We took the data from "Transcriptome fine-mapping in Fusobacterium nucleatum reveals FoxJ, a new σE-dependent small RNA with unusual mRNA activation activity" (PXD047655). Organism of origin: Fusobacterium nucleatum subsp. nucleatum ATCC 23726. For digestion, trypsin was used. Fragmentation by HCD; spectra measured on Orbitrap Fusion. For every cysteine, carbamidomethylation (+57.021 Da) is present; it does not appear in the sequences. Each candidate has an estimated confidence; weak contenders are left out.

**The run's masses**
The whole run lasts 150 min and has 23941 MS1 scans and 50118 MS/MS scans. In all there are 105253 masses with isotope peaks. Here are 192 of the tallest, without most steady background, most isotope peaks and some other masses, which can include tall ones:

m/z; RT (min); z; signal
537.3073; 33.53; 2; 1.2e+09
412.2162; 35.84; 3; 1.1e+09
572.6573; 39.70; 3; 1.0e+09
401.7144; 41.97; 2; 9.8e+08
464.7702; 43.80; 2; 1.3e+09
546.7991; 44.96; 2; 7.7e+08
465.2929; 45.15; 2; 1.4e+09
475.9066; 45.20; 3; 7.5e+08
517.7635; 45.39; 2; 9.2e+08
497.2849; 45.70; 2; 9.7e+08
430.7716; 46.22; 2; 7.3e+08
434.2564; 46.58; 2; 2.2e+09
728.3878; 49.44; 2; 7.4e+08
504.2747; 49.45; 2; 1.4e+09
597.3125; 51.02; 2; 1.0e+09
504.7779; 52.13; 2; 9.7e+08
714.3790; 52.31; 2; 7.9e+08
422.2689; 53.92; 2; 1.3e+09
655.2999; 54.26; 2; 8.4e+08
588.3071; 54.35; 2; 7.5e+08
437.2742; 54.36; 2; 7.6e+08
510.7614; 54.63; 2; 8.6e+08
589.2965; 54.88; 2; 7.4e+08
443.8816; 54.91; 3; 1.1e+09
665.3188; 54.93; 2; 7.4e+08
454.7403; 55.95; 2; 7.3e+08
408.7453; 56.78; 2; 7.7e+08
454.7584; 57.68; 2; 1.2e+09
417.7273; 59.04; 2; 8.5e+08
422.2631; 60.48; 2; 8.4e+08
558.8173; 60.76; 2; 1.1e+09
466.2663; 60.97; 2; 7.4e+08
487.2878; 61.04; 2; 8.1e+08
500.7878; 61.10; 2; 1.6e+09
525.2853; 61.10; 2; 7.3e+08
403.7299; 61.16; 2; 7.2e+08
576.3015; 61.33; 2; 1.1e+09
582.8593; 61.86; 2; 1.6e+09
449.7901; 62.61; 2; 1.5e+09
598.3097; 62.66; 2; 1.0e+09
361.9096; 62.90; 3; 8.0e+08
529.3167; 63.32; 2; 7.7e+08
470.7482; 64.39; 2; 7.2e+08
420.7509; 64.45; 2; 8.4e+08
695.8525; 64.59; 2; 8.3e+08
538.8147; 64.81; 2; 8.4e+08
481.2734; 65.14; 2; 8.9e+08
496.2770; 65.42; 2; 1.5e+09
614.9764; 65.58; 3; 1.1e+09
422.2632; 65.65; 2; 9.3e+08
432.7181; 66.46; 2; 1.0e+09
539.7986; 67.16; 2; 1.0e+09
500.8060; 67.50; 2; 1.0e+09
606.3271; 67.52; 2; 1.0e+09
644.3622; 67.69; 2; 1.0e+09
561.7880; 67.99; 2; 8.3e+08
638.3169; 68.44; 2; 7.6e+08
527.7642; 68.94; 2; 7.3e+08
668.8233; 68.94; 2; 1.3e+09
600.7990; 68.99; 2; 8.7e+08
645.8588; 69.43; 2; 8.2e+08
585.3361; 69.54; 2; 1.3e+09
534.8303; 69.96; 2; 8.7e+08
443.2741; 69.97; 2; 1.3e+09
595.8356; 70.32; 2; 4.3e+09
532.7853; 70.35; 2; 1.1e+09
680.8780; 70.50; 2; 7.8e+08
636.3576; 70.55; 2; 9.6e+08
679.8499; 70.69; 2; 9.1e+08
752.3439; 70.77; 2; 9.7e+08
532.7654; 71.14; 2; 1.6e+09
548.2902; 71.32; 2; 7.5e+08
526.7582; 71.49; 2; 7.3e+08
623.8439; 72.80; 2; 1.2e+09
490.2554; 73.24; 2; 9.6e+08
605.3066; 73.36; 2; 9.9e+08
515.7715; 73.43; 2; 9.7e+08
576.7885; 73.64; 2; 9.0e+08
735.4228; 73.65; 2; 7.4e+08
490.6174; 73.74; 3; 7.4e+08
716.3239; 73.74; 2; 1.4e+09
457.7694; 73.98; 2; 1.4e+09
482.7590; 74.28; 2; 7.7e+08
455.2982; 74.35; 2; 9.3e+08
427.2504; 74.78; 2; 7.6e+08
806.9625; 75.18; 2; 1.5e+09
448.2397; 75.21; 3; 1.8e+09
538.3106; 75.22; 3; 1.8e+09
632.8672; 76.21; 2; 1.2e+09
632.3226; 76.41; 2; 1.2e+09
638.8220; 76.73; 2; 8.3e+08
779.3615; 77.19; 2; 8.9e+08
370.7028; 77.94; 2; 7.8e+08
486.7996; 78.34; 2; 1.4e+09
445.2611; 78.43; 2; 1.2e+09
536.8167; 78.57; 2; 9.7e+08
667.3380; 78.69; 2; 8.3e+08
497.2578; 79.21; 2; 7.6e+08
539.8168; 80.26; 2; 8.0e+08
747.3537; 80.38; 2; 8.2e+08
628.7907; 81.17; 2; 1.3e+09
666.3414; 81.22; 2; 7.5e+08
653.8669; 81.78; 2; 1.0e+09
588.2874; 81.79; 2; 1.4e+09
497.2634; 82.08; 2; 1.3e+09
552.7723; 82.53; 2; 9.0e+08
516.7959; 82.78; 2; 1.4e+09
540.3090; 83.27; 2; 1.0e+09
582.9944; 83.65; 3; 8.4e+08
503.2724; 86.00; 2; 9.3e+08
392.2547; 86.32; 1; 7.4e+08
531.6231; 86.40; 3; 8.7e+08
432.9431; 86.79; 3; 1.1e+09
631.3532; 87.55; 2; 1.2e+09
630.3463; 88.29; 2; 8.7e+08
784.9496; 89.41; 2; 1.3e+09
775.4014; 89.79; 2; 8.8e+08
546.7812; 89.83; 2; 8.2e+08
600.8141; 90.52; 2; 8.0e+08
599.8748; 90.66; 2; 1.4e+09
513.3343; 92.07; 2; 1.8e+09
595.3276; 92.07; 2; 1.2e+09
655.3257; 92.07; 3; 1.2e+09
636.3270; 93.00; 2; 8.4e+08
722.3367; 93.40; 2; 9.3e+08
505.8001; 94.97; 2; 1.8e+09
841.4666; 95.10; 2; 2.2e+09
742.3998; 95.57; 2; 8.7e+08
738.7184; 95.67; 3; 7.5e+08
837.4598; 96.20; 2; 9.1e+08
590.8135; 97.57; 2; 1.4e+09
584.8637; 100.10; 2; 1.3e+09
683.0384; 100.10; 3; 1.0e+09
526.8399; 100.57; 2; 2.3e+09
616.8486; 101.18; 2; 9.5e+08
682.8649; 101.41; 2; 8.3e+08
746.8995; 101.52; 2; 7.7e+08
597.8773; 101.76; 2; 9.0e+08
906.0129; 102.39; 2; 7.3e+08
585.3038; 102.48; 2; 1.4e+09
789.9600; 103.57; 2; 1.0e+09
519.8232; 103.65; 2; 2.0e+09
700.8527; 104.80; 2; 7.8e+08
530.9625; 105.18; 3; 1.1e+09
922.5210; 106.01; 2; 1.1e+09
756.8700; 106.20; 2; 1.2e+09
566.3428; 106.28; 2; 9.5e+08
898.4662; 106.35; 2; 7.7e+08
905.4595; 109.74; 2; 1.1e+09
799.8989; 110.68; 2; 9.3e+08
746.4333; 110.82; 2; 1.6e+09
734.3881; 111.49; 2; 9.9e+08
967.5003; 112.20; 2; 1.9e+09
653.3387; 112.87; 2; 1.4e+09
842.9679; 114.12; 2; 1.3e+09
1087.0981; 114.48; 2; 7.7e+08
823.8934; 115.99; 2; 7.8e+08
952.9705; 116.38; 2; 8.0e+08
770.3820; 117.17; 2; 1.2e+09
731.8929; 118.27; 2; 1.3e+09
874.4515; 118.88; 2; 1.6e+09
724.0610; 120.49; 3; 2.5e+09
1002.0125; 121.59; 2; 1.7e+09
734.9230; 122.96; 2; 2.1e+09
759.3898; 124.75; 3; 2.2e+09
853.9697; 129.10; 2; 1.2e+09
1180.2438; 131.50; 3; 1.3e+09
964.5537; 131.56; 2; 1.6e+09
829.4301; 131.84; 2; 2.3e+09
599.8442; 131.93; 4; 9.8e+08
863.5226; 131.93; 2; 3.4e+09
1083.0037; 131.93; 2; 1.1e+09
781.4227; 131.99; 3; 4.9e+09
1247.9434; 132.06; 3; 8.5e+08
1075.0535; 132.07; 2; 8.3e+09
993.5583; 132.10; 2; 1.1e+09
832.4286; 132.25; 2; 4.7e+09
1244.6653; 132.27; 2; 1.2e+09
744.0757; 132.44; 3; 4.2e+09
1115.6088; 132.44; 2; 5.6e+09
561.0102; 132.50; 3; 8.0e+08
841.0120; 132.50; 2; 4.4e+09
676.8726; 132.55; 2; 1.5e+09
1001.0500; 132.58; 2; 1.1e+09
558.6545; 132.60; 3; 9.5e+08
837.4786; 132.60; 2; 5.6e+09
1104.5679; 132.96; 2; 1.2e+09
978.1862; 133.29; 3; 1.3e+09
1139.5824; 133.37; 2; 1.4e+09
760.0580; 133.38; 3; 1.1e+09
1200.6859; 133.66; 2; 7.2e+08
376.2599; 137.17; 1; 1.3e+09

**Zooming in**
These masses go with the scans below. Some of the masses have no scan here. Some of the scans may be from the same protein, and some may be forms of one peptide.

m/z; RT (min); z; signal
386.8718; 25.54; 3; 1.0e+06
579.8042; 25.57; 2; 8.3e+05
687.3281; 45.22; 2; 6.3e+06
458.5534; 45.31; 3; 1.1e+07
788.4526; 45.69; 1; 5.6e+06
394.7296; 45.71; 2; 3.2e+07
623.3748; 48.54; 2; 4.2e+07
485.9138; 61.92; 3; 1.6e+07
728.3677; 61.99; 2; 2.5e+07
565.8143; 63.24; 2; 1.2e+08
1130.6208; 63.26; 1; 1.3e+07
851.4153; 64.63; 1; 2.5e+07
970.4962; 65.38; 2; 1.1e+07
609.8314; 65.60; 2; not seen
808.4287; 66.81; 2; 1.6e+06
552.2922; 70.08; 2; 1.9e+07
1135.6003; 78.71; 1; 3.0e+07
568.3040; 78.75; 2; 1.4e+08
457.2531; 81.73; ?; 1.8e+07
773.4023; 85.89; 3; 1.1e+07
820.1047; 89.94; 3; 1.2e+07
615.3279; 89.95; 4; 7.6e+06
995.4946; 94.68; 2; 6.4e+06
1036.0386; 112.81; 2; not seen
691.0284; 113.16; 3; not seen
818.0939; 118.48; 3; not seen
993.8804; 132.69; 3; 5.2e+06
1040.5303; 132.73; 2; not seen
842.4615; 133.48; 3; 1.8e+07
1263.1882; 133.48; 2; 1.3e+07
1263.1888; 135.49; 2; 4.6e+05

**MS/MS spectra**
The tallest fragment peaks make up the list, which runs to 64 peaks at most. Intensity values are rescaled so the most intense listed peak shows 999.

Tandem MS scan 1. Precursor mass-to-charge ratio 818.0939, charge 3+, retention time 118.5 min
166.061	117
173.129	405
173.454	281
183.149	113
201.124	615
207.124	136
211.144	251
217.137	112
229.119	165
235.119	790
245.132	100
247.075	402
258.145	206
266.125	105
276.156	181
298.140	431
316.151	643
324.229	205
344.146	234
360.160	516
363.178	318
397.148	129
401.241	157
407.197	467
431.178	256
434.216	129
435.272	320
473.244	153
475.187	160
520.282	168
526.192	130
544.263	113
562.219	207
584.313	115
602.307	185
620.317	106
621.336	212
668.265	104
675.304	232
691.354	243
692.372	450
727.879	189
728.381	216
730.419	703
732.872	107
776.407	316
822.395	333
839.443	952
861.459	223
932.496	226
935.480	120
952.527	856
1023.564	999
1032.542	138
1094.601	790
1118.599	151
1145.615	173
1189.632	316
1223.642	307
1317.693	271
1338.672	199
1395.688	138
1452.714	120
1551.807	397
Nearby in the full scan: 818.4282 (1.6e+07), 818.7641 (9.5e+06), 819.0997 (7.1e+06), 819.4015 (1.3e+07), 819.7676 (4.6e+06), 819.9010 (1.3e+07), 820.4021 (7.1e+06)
Explained peaks: y2 276.16; y3 407.20; y4 520.28; y6 730.42; y7 861.46; y8 932.50; y10 1118.60; y11 1189.63; y12 1317.69; y13++ 727.88; y14 1551.81; y14++ 776.41; b2 201.12; b3 316.15; b5 544.26; b6 675.30; y2-H2O 258.15; b3-H2O 298.14; a2 173.13; int LIP 324.23; int DID 344.15; int IDM 360.16; int PHQ 363.18; int SDID 431.18; int PHQA 434.22; int IDML 473.24; int DIDM 475.19; int PLIME 584.31; int PHQASV 620.32; y13++ iso1 728.38
Possible identities: {"ISDIDMLIPHQASVAMPLIMEK": "very high, 99%"}

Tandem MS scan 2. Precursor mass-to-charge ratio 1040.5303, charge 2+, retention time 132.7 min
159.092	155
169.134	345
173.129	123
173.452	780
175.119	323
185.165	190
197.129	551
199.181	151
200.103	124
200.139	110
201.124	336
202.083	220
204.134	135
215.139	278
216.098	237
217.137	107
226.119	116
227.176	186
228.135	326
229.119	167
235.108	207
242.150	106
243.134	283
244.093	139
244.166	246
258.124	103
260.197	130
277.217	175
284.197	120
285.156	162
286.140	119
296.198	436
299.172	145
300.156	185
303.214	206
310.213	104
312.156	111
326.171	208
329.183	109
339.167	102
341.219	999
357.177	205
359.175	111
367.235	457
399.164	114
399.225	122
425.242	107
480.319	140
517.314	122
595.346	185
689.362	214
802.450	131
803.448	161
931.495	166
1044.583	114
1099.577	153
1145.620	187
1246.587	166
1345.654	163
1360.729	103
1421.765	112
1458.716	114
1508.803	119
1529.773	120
Explained peaks: none
Possible identities: unidentified

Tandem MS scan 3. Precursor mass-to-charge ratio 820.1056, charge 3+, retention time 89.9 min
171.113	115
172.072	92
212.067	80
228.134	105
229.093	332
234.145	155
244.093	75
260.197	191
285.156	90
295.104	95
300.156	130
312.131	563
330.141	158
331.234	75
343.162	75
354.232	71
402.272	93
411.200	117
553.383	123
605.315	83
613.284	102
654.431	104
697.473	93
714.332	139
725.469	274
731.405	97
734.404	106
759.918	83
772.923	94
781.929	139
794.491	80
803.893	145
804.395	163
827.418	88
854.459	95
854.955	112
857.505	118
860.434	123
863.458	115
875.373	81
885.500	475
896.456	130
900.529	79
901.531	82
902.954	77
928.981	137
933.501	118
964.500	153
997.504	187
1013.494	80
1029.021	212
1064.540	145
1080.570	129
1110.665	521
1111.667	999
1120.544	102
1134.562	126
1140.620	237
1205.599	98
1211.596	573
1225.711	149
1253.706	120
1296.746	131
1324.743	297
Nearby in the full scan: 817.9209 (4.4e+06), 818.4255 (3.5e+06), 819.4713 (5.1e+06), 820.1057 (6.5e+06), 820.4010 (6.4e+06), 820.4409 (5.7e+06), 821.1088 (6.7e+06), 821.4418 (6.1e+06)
Explained peaks: y2 260.20; y3 331.23; y4 402.27; y8 896.46; y9 997.50; y10 1134.56; y11 1205.60; b5 553.38; b6 654.43; b7 725.47; b8 885.50; b11 1140.62; b12 1253.71; b13 1324.74; b14++ 731.41; b15++ 781.93; b16++ 863.46; b17++ 928.98; b18++ 964.50; b19++ 1029.02; b20++ 1064.54; b7-H2O++ 354.23; b15-H2O++ 772.92; b16-H2O++ 854.46; b16-NH3++ 854.96; a7 697.47; a8 857.51; a12 1225.71; a13 1296.75; int AEAA 343.16
Possible identities: {"RILAVTACPTGIAHTYMAEAALK": "very high, 99%"}
Likely co-fragmented peptide: NNTVPTWLTYTSDK (2+, m/z 820.40): b2 229.09; b3 330.14; y5 613.28; y6 714.33; y7 827.42; y8 1013.49; y10 1211.60

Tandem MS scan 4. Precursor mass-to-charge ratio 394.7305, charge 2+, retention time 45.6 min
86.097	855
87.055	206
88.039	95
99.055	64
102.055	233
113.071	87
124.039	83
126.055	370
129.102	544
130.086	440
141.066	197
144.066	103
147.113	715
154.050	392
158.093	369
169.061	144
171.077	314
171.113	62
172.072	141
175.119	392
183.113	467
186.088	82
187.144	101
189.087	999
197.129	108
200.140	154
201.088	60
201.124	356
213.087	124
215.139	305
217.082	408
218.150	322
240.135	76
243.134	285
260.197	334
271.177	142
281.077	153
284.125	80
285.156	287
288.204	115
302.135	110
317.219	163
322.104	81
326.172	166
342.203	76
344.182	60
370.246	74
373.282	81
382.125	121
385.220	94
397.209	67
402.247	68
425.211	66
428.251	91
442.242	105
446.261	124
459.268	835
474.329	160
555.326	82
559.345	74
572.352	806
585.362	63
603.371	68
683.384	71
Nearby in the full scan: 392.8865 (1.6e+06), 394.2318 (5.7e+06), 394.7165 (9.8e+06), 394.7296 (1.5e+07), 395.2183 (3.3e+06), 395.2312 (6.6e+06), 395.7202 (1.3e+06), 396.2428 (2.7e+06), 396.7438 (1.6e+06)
Explained peaks: y1 147.11; y2 260.20; y3 373.28; y4 474.33; y5 603.37; b2 186.09; y1-H2O 129.10; y1-NH3 130.09; y5-H2O 585.36; b2-NH3 169.06; a1 87.06; a2 158.09; int AET-H2O 284.13; int AET 302.14; int ETL-H2O 326.17; int ETL 344.18; imm(L/I) 86.10; imm(E) 102.06
Possible identities: {"NAETLIK": "very high, 99%"}

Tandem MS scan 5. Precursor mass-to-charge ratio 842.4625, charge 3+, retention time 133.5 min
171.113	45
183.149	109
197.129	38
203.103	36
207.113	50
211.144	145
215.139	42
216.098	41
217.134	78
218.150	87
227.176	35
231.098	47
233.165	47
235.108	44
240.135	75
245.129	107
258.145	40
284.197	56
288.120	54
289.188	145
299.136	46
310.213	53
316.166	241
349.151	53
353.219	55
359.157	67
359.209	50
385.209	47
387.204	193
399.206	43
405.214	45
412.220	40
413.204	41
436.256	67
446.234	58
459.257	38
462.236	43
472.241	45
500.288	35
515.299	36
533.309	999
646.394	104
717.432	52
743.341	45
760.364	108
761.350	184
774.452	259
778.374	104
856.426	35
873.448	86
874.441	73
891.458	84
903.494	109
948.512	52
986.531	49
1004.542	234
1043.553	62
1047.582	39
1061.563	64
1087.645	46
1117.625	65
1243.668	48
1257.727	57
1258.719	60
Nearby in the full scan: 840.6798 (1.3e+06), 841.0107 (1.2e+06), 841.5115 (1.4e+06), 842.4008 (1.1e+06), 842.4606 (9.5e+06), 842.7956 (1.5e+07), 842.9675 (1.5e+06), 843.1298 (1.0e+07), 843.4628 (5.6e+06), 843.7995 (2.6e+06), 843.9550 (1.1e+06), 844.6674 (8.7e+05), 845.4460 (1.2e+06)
Explained peaks: y2 218.15; y3 289.19; y4 436.26; y5 533.31; y6 646.39; y7 717.43; y8 774.45; y9 903.49; y11 1117.63; b2 216.10; b7 778.37; b8 891.46; b9 1004.54; b10 1061.56; b3-H2O 299.14; b4-H2O 412.22; b4-NH3 413.20; b7-H2O 760.36; b7-NH3 761.35; b8-H2O 873.45; b9-H2O 986.53; b10-H2O 1043.55; b12-H2O 1243.67; int LG 171.11; int IP-CO 183.15; int TI-H2O 197.13; int TE-CO 203.10; int SF-CO 207.11; int IP 211.14; int TI 215.14; int PF-CO 217.13; int IL 227.18; int TE 231.10; int SF 235.11; int GLS-H2O 240.14; int PF 245.13; int GLS 258.15; int ILG 284.20; int TEG 288.12; int PFA 316.17; int SNF 349.15; int TEGA 359.16; int PFAA 387.20; int GLSF 405.21; int ISNF 462.24
Possible identities: {"QSTISNFILGLSFITEGAIPFAAK": "very high, 99%"}

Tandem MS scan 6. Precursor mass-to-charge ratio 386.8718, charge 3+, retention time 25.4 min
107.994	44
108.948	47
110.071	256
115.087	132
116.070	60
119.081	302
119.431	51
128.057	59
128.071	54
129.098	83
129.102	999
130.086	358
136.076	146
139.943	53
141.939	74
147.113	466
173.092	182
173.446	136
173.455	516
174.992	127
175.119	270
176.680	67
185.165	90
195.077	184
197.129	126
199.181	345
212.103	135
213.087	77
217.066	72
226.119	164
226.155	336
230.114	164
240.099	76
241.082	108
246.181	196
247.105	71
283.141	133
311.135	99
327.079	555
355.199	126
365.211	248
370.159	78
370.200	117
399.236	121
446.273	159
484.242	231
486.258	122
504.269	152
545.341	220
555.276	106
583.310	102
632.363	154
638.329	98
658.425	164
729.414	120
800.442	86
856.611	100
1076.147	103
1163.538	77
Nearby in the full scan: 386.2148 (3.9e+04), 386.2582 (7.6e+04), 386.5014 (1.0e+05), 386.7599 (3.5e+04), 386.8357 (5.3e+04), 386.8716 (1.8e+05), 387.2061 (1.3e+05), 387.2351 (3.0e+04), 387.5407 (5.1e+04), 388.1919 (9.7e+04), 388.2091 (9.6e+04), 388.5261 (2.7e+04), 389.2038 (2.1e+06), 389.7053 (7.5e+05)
Explained peaks: y1 147.11; y2 246.18; y4 504.27; y5 632.36; y6 729.41; y6++ 365.21; b2 230.11; y1-H2O 129.10; y1-NH3 130.09; y4-H2O 486.26; b2-H2O 212.10; b2-NH3 213.09; int PKE 355.20; int PKEE 484.24; int PKEEV 583.31
Possible identities: {"TQEAPKEEVK": "very high, 99%"}

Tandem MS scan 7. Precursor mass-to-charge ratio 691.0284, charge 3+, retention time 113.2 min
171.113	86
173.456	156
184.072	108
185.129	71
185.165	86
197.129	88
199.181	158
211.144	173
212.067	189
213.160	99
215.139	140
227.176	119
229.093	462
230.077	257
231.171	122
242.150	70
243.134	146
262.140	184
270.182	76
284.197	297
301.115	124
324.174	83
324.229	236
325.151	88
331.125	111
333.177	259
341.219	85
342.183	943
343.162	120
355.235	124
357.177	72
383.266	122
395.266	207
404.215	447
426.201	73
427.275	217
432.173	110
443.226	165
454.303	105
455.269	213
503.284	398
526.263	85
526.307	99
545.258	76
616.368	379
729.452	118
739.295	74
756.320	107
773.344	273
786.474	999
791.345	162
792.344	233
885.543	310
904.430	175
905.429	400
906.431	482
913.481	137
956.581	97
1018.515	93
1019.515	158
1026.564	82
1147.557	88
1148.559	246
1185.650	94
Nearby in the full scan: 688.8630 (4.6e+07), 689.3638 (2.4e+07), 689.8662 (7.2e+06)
Explained peaks: y2 262.14; y3 333.18; y4 404.22; y5 503.28; y6 616.37; y7 729.45; y8 786.47; y9 885.54; y10 956.58; y12 1185.65; b2 229.09; b4 443.23; b7 773.34; y18-NH3++ 913.48; b2-NH3 212.07; b3-NH3 325.15; b4-NH3 426.20; b5-H2O 526.26; b7-NH3 756.32; int AV 171.11; int IV-CO 185.17; int LT-H2O 197.13; int II-CO 199.18; int IV 213.16; int LT 215.14; int II 227.18; int ND 230.08; int VAA 242.15; int VGI 270.18; int GII 284.20; int NDA 301.12; int TND 331.13; int AVGI 341.22; int NDI 343.16; int IVAA 355.24; int VAAD 357.18; int VGII 383.27; int TTND 432.17
Possible identities: {"NNLTTNDINDAVGIIVAADK": "very high, 99%"}

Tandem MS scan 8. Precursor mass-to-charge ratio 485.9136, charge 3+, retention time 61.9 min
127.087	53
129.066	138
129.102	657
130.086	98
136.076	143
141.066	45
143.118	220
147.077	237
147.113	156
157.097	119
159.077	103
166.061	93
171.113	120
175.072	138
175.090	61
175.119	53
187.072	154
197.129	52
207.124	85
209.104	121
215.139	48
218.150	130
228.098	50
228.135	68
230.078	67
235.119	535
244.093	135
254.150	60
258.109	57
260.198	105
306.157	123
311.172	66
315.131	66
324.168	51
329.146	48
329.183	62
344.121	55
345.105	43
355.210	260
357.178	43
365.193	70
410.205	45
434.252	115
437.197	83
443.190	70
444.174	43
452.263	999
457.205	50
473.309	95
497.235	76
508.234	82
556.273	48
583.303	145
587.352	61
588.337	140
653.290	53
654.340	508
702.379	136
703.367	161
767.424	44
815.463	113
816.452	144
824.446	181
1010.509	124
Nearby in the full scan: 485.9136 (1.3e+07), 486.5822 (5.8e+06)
Explained peaks: y1 147.11; y2 218.15; y3 355.21; y4 452.26; y5 583.30; y6 654.34; y7 767.42; y8 824.45; y10 1010.51; b2 175.07; y1-H2O 129.10; y1-NH3 130.09; y4-H2O 434.25; b3-H2O 258.11; b4-H2O 315.13; a2 147.08; int GLG 228.14; int GEG 244.09; int PHA 306.16; int TGLG 329.18; int GLGE 357.18; int AMPH 437.20
Possible identities: {"SSTGLGEGIAMPHAK": "very high, 99%"}
Likely co-fragmented peptide: GVLDNNVIK (2+, m/z 486.28): b2 157.10; y2 260.20; y4 473.31; y5 587.35; y6 702.38; y7 815.46

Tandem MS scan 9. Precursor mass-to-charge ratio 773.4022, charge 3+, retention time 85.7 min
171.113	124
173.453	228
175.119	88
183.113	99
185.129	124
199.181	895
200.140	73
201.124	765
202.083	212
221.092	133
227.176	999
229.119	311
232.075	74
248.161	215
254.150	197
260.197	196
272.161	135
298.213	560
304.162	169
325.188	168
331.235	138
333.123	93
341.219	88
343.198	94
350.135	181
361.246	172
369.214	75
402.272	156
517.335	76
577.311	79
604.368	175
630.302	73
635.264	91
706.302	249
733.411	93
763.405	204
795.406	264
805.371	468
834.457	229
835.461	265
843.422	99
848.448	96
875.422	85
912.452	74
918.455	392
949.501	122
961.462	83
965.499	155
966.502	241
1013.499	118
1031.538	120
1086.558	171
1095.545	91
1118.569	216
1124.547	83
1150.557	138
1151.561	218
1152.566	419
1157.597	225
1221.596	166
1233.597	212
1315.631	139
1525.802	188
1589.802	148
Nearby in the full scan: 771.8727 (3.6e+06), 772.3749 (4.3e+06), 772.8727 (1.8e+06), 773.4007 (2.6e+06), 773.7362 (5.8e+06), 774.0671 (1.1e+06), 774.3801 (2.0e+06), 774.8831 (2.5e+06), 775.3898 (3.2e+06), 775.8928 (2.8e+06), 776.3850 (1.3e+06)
Against scan 3, this peptide measures about 140.11 Da lighter. Shared peaks include scan 3's y2, y3 and y4.
Explained peaks: y2 260.20; y3 331.24; y4 402.27; y8 912.45; y9 1013.50; y10 1150.56; y11 1221.60; y15 1589.80; y15++ 795.41; y16++ 875.42; y18++ 961.46; b2 227.18; b3 298.21; y8-CH4SO 848.45; y9-CH4SO 949.50; y10-CH4SO 1086.56; y11-CH4SO 1157.60; y15-CH4SO 1525.80; y15-CH4SO++ 763.41; y16-CH4SO++ 843.42; b10-H2O 966.50; a2 199.18; int AVT-H2O 254.15; int AVT 272.16; int TAC 333.12; int AVTA 343.20; int PTGI 369.21; int PTGIAH 577.31
Possible identities: {"ILAVTACPTGIAHTYM[Oxidation]AEAALK": "very high, 99%"}
Likely co-fragmented peptide: DLYGEMTESGVITK (2+, m/z 771.87): b2 229.12; y2 248.16; y3 361.25; y5 517.34; y6 604.37; y7 733.41; y8 834.46; y9 965.50; y11 1151.56

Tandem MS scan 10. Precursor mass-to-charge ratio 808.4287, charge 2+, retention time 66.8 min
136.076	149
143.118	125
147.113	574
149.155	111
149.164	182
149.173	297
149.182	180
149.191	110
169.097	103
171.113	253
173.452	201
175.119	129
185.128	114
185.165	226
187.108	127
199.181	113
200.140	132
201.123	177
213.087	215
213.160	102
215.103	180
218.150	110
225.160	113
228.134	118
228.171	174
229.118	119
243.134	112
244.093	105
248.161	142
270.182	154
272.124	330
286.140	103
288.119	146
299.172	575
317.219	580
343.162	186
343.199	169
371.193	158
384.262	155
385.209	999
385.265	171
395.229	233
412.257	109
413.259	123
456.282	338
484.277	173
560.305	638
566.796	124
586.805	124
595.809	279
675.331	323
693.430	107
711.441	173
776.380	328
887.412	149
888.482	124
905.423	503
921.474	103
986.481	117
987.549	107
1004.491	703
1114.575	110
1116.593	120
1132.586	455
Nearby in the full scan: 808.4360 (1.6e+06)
Explained peaks: y1 147.11; y3 317.22; y6 560.31; y7 675.33; y8 776.38; y9 905.42; y10 1004.49; y11 1132.59; y11++ 566.80; b2 171.11; b3 270.18; b4 385.21; b5 484.28; b7 711.44; y9-H2O 887.41; y10-H2O 986.48; y11-H2O 1114.58; b7-H2O 693.43; a2 143.12; a5 456.28; int VD-CO 187.11; int VE-CO 201.12; int VD 215.10; int VK 228.17; int VE 229.12; int N[Deamidated]GA 244.09; int GVD 272.12; int DGI 286.14; int DVK 343.20; int GVDV 371.19
Possible identities: {"LGVDVKVETN[Deamidated]GADGIK": "very high, 99%"}

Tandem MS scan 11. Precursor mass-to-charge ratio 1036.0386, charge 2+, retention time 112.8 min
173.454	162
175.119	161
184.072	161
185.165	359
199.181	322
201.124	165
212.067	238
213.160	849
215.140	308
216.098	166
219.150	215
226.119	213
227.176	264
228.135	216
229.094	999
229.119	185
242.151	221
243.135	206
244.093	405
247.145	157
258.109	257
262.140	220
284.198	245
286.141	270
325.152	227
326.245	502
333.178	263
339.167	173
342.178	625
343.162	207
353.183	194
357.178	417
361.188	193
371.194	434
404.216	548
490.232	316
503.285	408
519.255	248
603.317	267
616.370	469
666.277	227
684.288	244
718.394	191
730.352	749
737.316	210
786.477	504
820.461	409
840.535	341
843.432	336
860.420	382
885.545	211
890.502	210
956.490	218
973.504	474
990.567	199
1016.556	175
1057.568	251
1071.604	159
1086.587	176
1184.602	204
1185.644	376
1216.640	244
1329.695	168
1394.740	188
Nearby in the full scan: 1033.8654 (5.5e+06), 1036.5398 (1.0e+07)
The same neutral mass as scan 7, in a different charge state and at about the same time. Shared peaks include that scan's y2, y3, y4, y5, y6, y8, y9 and y12.
Explained peaks: y2 262.14; y3 333.18; y4 404.22; y5 503.29; y6 616.37; y8 786.48; y9 885.55; y11 1071.60; y12 1185.64; b2 229.09; b3 342.18; b2-NH3 212.07; b3-NH3 325.15; int AVG 228.14; int VAA 242.15; int AAD 258.11; int GII 284.20; int DAV 286.14; int IIV 326.25; int NDI 343.16; int VAAD 357.18
Possible identities: {"NNLTTNDINDAVGIIVAADK": "very high, 99%"}

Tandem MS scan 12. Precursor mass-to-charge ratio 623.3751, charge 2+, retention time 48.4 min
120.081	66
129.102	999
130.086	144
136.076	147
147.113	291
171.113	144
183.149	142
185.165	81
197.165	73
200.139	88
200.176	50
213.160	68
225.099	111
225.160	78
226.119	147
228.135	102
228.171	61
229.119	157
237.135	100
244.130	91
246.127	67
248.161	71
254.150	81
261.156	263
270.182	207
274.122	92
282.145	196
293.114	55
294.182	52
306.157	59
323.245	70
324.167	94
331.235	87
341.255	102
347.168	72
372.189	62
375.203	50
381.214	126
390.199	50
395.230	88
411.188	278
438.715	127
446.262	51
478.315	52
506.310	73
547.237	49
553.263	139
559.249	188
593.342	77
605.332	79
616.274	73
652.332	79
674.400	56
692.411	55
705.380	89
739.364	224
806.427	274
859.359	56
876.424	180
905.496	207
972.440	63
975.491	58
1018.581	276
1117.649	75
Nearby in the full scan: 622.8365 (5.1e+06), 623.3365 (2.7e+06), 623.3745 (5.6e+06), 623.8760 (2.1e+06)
Explained peaks: y1 147.11; y3 331.24; y4 446.26; y7 705.38; y8 806.43; y9 905.50; y10 1018.58; y11 1117.65; b2 228.17; b3 341.26; y1-H2O 129.10; y1-NH3 130.09; b3-H2O 323.25; a2 200.18
Possible identities: {"KVIVTSTADAIK": "very high, 99%"}
Likely co-fragmented peptide: IGVVHSVYENK (2+, m/z 622.84): b2 171.11; y2 261.16; b3 270.18; y3 390.20; b5 506.31; y4 553.26; b6 593.34; y5 652.33; b7 692.41; y6 739.36; y7 876.42; y8 975.49

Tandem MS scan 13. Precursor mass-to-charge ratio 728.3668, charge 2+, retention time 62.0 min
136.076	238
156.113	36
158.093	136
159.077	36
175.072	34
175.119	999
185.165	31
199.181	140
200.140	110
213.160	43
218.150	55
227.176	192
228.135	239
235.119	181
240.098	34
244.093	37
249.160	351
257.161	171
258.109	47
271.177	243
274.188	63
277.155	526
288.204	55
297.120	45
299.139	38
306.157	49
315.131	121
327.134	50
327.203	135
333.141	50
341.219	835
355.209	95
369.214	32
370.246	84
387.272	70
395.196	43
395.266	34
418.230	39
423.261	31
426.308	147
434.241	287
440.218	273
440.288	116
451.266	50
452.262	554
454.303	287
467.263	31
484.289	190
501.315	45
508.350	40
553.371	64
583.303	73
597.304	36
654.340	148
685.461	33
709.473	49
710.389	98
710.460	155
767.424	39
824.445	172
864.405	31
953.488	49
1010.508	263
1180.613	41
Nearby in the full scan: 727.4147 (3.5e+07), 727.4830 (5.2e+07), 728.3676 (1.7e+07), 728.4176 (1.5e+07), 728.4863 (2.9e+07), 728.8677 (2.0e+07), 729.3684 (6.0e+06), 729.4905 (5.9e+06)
The same neutral mass as scan 8, at another charge and at about the same time. Shared peaks include that scan's y2, y3, y4, y5, y6, y7, y8 and y10.
Explained peaks: y2 218.15; y3 355.21; y4 452.26; y5 583.30; y6 654.34; y7 767.42; y8 824.45; y9 953.49; y10 1010.51; y12 1180.61; b2 175.07; b4 333.14; y2-H2O 200.14; b3-H2O 258.11; b4-H2O 315.13
Possible identities: {"SSTGLGEGIAMPHAK": "very high, 99%"}

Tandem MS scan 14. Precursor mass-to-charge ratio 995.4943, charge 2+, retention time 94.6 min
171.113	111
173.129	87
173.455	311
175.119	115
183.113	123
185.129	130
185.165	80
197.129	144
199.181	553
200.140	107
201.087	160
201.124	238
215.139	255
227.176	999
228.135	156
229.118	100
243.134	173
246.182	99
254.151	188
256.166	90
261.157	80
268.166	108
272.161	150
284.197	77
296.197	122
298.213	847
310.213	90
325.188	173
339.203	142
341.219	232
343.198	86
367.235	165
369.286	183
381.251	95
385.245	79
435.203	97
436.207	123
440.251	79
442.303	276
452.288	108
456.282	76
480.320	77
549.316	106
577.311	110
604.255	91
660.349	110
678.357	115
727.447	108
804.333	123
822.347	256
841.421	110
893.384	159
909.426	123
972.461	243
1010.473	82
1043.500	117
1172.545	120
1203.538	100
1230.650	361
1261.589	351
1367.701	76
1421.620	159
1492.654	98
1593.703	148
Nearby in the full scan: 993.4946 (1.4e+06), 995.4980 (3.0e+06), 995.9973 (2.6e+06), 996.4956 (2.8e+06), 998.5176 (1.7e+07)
Compared with scan 9, this peptide measures about 328.21 Da lighter. Shared peaks include scan 9's b2 and b3. Moved by the same mass: that scan's y10 to 822.35 (y7 here), y11 to 893.38 (y8 here), y15 to 1261.59 (y12 here).
Explained peaks: y7 822.35; y8 893.38; y12 1261.59; y13 1421.62; y14 1492.65; y15 1593.70; b2 227.18; b3 298.21; y2-H2O 201.09; y7-H2O 804.33; b5-H2O 480.32; a2 199.18; int AVT-H2O 254.15; int AVT 272.16; int LAV 284.20; int AVTA 343.20; int LAVT 385.25; int PTGIA 440.25; int PTGIAH 577.31
Possible identities: {"ILAVTACPTGIAHTYMAEA": "high, 90%"}

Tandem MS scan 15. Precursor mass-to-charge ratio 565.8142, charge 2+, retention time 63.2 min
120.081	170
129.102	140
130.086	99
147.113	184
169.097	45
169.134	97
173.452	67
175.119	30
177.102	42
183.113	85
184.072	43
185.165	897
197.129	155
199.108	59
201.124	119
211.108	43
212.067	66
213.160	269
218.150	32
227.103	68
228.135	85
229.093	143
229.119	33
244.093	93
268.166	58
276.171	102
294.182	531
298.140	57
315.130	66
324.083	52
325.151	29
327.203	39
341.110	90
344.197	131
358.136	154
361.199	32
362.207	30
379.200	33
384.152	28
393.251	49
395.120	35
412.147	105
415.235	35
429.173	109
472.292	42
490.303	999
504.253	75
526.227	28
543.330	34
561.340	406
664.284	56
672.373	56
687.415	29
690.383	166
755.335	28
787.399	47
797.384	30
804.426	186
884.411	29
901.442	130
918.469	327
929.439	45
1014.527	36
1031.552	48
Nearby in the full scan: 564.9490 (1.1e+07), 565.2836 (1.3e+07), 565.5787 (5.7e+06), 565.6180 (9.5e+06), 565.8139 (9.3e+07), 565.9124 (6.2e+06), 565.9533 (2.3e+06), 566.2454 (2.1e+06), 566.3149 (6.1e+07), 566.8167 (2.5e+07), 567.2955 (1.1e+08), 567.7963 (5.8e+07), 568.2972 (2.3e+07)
Explained peaks: y1 147.11; y2 294.18; y3 393.25; y4 490.30; y5 561.34; y6 690.38; y7 804.43; y8 918.47; y9 1031.55; b2 213.16; b3 327.20; y1-H2O 129.10; y1-NH3 130.09; y2-H2O 276.17; y4-H2O 472.29; y6-H2O 672.37; y7-NH3 787.40; y8-NH3 901.44; y9-NH3 1014.53; a2 185.17; int AP 169.10; int PV-CO 169.13; int PV 197.13; int LN 228.14; int NN 229.09; int NE 244.09; int APV 268.17; int EAP 298.14; int NEA 315.13; int PVF 344.20; int NNE 358.14; int APVF 415.24; int NNEA 429.17; imm(F) 120.08
Possible identities: {"VLNNEAPVFK": "very high, 99%"}

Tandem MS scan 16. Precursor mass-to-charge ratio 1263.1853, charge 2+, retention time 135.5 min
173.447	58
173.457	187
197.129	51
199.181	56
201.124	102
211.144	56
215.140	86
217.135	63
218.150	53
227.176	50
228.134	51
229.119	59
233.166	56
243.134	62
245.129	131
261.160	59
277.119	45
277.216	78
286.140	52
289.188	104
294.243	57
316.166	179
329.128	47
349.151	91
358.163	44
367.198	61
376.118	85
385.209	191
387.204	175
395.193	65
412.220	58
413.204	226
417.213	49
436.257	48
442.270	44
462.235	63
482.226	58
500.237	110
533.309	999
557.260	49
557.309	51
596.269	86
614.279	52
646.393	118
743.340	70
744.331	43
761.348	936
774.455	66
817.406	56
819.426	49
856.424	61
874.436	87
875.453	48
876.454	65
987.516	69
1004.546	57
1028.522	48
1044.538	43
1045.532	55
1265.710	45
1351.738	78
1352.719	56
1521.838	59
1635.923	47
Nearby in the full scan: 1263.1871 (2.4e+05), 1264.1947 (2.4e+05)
The same neutral mass as scan 5, at another charge, but 2 min later. Shared peaks include scan 5's b9, y2, y3, y4, y5, y6 and y8.
Explained peaks: y2 218.15; y3 289.19; y4 436.26; y5 533.31; y6 646.39; y8 774.46; y13 1351.74; b9 1004.55; b14 1521.84; y2-NH3 201.12; b4-H2O 412.22; b4-NH3 413.20; b5-NH3 500.24; b6-NH3 614.28; b7-NH3 761.35; b8-NH3 874.44; b9-NH3 987.52; b10-NH3 1044.54; int TI-H2O 197.13; int IL-CO 199.18; int IP 211.14; int TI 215.14; int PF-CO 217.14; int IL 227.18; int FI-CO 233.17; int PF 245.13; int FI 261.16; int PFA 316.17; int SNF 349.15; int PFAA 387.20; int ISNF 462.24
Possible identities: {"QSTISNFILGLSFITEGAIPFAAK": "high, 90%"}

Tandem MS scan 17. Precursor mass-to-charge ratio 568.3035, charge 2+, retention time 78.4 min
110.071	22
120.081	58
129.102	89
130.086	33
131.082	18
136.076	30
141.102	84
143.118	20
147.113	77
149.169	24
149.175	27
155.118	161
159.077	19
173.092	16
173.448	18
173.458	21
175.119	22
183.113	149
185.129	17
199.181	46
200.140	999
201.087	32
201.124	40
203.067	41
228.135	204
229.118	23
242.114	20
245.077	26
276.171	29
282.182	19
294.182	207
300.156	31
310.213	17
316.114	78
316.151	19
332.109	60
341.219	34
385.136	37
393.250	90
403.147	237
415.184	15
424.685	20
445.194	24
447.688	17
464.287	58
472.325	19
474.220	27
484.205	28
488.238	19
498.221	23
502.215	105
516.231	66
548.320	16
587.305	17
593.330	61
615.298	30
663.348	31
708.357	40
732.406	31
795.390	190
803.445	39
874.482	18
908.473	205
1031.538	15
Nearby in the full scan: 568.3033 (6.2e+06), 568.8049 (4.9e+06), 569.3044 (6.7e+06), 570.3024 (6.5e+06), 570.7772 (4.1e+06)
Explained peaks: y1 147.11; y2 294.18; y3 393.25; y4 464.29; y5 593.33; y6 708.36; y7 795.39; y8 908.47; b2 228.14; b3 341.22; y1-H2O 129.10; y1-NH3 130.09; y2-H2O 276.17; a2 200.14; int EA-CO 173.09; int IS-H2O 183.11; int EA 201.09; int IS 201.12; int SD 203.07; int DE 245.08; int EAV 300.16; int DEA 316.11; int ISD 316.15; int SDE 332.11; int SDEA 403.15; int DEAV 415.18; int ISDE 445.19; imm(F) 120.08
Possible identities: {"NIISDEAVFK": "very high, 99%"}

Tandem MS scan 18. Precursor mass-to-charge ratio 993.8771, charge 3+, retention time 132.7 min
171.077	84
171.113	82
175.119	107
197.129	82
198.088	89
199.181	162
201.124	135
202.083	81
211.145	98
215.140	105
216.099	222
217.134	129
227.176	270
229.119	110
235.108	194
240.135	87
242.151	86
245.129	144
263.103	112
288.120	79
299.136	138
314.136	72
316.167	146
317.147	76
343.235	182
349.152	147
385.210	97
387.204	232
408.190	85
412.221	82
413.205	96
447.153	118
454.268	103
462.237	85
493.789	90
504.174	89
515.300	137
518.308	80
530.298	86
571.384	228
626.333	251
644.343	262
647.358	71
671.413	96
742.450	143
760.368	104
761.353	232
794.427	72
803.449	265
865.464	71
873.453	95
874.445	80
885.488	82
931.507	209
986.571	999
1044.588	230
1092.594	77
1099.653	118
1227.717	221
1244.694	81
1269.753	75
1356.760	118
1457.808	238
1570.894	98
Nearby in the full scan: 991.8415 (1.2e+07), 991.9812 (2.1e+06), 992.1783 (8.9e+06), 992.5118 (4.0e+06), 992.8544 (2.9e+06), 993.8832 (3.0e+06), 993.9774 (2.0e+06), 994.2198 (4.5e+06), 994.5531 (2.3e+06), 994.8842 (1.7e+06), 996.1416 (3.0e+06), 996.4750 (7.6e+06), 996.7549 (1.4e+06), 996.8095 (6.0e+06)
Explained peaks: y3 343.24; y6 671.41; y7 742.45; y9 986.57; y9++ 493.79; y10 1099.65; y12 1227.72; y13 1356.76; y14 1457.81; y15 1570.89; y20++ 1044.59; b2 216.10; b3 317.15; y4-H2O 454.27; b2-H2O 198.09; b3-H2O 299.14; b4-H2O 412.22; b4-NH3 413.21; b7-H2O 760.37; b7-NH3 761.35; b8-H2O 873.45; int LG 171.11; int PV 197.13; int IL-CO 199.18; int IS 201.12; int SN 202.08; int IP 211.15; int TI 215.14; int PF-CO 217.13; int IL 227.18; int SF 235.11; int GAI 242.15; int PF 245.13; int TEG 288.12; int PFA 316.17; int SNF 349.15; int PFAA 387.20; int ISNF 462.24; int PFAAK 515.30; int PFAAKE 644.34
Possible identities: {"QSTISNFILGLSFITEGAIPFAAKEPVK at M+1": "high, 90%"}

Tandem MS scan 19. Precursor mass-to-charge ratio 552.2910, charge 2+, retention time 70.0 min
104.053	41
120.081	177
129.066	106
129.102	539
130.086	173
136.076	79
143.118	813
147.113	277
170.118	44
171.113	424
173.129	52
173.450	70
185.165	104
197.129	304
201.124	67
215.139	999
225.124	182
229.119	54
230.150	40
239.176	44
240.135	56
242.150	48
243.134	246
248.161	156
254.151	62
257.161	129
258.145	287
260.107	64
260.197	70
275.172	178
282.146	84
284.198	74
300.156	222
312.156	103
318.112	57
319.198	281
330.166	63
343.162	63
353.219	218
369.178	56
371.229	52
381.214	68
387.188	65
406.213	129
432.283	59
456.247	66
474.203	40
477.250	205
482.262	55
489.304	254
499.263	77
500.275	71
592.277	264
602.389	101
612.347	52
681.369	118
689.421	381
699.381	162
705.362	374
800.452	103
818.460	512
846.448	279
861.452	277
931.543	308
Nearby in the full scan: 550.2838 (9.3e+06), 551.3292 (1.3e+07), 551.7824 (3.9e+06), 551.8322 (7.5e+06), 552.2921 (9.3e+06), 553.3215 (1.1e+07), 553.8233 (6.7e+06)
Explained peaks: y1 147.11; y2 275.17; y3 406.21; y4 477.25; y5 592.28; y6 705.36; y8 861.45; b2 243.13; b3 300.16; y1-H2O 129.10; y1-NH3 130.09; y2-H2O 257.16; y2-NH3 258.15; b2-H2O 225.12; b3-H2O 282.15; b4-H2O 381.21; a2 215.14; int DAM 318.11; imm(M) 104.05
Possible identities: {"EIGVIDAMQK": "very high, 99%"}
Likely co-fragmented peptide: AVIESIGIATK (2+, m/z 551.33): b2 171.11; y2 248.16; b3 284.20; y3 319.20; y4 432.28; y5 489.30; b5 500.28; y6 602.39; y7 689.42; y8 818.46; y9 931.54

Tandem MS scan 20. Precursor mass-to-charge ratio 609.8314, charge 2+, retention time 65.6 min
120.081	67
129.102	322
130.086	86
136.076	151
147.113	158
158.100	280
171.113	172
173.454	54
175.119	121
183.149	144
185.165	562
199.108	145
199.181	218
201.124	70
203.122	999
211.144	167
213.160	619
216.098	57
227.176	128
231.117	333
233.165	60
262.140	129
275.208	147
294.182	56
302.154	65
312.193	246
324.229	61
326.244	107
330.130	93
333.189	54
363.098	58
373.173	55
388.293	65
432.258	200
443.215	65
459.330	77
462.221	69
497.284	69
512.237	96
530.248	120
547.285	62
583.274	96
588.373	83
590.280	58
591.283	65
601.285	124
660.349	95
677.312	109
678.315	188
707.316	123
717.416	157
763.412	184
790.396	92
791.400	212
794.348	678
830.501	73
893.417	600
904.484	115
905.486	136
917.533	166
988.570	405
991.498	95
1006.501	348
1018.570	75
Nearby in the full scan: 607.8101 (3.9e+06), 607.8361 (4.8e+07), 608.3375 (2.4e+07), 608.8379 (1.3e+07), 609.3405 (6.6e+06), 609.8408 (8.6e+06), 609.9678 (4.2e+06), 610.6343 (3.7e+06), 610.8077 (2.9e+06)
Explained peaks: y1 175.12; y3 333.19; y4 432.26; y5 547.29; y6 707.32; y7 794.35; y8 893.42; y9 1006.50; b2 213.16; b3 326.24; a2 185.17; int SCD 363.10; int DVAS 373.17
Possible identities: {"VLIVSCDVASR": "very high, 99%"}
Likely co-fragmented peptide: MVASIEEAIKK (2+, m/z 609.84): y1 147.11; b2 231.12; y2 275.21; b3 302.15; y3 388.29; y4 459.33; y5 588.37; y6 717.42; y7 830.50; y8 917.53; y9 988.57

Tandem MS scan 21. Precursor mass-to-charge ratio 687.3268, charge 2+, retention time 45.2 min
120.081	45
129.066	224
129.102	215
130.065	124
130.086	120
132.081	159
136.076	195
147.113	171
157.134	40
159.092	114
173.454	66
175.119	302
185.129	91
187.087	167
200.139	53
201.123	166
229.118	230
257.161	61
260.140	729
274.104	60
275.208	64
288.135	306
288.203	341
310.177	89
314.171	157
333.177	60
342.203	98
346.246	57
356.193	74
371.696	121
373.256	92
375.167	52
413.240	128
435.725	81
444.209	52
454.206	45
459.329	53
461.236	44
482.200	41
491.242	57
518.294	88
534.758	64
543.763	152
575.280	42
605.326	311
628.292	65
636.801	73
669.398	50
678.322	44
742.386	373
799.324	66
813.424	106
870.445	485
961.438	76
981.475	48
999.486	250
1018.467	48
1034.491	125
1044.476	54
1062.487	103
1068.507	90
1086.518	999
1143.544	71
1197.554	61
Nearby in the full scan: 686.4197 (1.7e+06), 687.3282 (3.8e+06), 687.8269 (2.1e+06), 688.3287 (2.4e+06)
Explained peaks: y1 175.12; y2 288.20; y4 518.29; y5 605.33; y6 742.39; y6++ 371.70; y7 813.42; y8 870.45; y8++ 435.73; y9 999.49; y10 1086.52; y10++ 543.76; y11++ 636.80; b2 288.14; b3 375.17; y9-H2O 981.48; y9-H2O++ 491.24; y10-H2O 1068.51; y10-H2O++ 534.76; y11-NH3++ 628.29; a2 260.14; precursor-H2O++ 678.32; int GA 129.07; int SEG 274.10; imm(W) 159.09
Possible identities: {"TWSEGAHSTEIR": "very high, 99%"}

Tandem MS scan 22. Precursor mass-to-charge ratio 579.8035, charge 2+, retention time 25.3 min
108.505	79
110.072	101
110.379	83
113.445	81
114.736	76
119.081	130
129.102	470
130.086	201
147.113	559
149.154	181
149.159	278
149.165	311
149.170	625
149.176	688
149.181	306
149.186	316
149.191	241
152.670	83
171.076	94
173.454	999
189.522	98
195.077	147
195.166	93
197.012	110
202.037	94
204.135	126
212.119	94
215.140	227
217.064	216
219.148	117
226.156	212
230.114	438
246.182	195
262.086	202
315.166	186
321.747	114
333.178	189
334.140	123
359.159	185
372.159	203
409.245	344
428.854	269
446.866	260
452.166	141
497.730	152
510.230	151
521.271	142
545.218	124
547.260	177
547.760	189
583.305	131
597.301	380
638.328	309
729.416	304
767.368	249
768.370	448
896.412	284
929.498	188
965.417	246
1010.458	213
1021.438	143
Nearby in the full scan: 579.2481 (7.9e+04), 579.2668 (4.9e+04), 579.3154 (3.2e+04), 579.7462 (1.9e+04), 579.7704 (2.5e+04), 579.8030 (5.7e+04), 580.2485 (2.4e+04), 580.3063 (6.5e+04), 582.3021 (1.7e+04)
Same neutral mass as scan 6, in a different charge state and at about the same time. Shared peaks include scan 6's b2, y1, y2 and y6.
Explained peaks: y1 147.11; y2 246.18; y6 729.42; y8 929.50; b2 230.11; b3 359.16; y1-H2O 129.10; y1-NH3 130.09
Possible identities: {"TQEAPKEEVK": "very high, 98%"}

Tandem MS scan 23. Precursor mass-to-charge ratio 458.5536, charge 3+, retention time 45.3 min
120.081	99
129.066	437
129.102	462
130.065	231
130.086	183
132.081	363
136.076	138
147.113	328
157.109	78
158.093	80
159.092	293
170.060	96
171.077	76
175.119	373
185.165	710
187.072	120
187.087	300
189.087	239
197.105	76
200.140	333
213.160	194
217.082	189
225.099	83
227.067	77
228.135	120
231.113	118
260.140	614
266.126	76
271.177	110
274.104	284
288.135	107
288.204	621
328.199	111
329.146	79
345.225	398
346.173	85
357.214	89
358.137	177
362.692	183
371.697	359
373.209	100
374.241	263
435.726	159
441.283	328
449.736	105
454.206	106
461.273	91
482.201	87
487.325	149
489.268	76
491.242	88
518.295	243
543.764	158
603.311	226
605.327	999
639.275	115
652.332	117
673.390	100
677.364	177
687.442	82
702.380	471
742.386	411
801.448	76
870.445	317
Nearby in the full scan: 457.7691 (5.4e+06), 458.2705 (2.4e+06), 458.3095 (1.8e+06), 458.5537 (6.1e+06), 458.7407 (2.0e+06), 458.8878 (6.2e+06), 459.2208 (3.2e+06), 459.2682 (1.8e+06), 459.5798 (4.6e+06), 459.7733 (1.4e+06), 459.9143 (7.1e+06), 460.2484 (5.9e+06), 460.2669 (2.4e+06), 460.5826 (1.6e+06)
Same neutral mass as scan 21, in a different charge state and at about the same time. Shared peaks include that scan's y2, y4, y5, y6, y6++, y8, y8++ and y10++.
Explained peaks: y1 175.12; y2 288.20; y4 518.30; y5 605.33; y6 742.39; y6++ 371.70; y8 870.45; y8++ 435.73; y10++ 543.76; b2 288.14; y1-H2O 157.11; y1-NH3 158.09; y2-NH3 271.18; y6-H2O++ 362.69; y9-H2O++ 491.24; a2 260.14; int GAH 266.13; int SEG 274.10; imm(W) 159.09
Possible identities: {"TWSEGAHSTEIR": "very high, 99%"}

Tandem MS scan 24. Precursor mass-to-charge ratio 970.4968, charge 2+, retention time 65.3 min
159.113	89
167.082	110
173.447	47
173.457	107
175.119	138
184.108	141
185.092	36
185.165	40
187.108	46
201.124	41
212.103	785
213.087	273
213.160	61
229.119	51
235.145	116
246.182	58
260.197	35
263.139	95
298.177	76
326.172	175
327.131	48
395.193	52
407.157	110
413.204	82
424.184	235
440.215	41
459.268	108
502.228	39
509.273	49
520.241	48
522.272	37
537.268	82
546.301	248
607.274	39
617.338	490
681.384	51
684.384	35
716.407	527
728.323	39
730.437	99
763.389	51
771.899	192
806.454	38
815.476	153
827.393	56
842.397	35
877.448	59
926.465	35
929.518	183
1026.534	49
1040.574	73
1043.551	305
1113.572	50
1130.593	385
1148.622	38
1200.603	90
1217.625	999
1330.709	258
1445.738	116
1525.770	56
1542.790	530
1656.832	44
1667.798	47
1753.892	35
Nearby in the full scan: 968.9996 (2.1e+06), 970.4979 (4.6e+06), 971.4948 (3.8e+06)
Explained peaks: y1 175.12; y4 459.27; y5 546.30; y6 617.34; y7 716.41; y8 815.48; y9 929.52; y11 1130.59; y12 1217.63; y13 1330.71; y14 1445.74; y15 1542.79; y15++ 771.90; y16 1656.83; y17 1753.89; y17++ 877.45; b2 187.11; y10-NH3 1026.53; y11-NH3 1113.57; y12-NH3 1200.60; y15-NH3 1525.77; y15-NH3++ 763.39; a2 159.11; int PN-CO 184.11; int PD-CO 185.09; int IS 201.12; int PN 212.10; int PD 213.09; int DI 229.12; int PDI 326.17; int NPD 327.13; int PDIS 413.20; int PNPD 424.18; int NPDI 440.22; int PNPDI 537.27
Possible identities: {"SVPNPDISSNNVVASGQVR": "very high, 99%"}

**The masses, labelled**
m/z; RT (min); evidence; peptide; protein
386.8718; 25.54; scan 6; TQEAPKEEVK; fruA
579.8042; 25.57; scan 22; TQEAPKEEVK; fruA
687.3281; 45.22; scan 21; TWSEGAHSTEIR; fabH2
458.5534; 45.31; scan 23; TWSEGAHSTEIR; fabH2
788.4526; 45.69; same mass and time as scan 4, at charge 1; NAETLIK; fruA
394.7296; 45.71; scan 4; NAETLIK; fruA
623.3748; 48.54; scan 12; KVIVTSTADAIK; fruA
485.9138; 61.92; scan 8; SSTGLGEGIAMPHAK; fruA
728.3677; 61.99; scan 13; SSTGLGEGIAMPHAK; fruA
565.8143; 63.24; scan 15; VLNNEAPVFK; fruA
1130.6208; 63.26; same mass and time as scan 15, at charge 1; VLNNEAPVFK; fruA
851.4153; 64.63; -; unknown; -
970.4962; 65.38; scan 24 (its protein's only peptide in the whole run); SVPNPDISSNNVVASGQVR; Uncharacterized protein (D5RBH7) (rests on one peptide)
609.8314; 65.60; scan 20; VLIVSCDVASR; fabH2
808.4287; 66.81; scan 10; LGVDVKVETN[Deamidated]GADGIK; fruA
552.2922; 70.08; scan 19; EIGVIDAMQK; fabH2
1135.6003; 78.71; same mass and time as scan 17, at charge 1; NIISDEAVFK; fruA
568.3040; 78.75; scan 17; NIISDEAVFK; fruA
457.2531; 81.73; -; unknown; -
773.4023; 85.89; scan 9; ILAVTACPTGIAHTYM[Oxidation]AEAALK; fruA
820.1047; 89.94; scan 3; RILAVTACPTGIAHTYMAEAALK; fruA
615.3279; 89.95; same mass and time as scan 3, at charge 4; RILAVTACPTGIAHTYMAEAALK; fruA
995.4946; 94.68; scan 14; ILAVTACPTGIAHTYMAEA; fruA
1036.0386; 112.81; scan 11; NNLTTNDINDAVGIIVAADK; fruA
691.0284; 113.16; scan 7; NNLTTNDINDAVGIIVAADK; fruA
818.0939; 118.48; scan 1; ISDIDMLIPHQASVAMPLIMEK; fabH2
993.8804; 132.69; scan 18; QSTISNFILGLSFITEGAIPFAAKEPVK at M+1; fruA
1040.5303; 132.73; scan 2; unknown; -
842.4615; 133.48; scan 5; QSTISNFILGLSFITEGAIPFAAK; fruA
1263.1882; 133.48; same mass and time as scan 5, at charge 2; QSTISNFILGLSFITEGAIPFAAK; fruA
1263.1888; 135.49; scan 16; QSTISNFILGLSFITEGAIPFAAK; fruA

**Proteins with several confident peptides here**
- Scans 1, 19, 20, 21 and 23: 4 peptides of 3-oxoacyl-(Acyl carrier protein) synthase III (fabH2, D5RCS7). These scans cover residues 118-128, 156-177 and 228-249 of its 309 residues.
- Scans 3, 4, 5, 6, 7, 8, 9, 10, 11, 12, 13, 14, 15, 16, 17, 18 and 22: 13 peptides of Phosphoenolpyruvate-dependent sugar phosphotransferase system, EIIA 2 (fruA, D5RB98). These scans cover residues 36-45, 55-69, 153-162, 171-193, 199-234, 245-263, 265-274 and 528-555 of its 623 residues.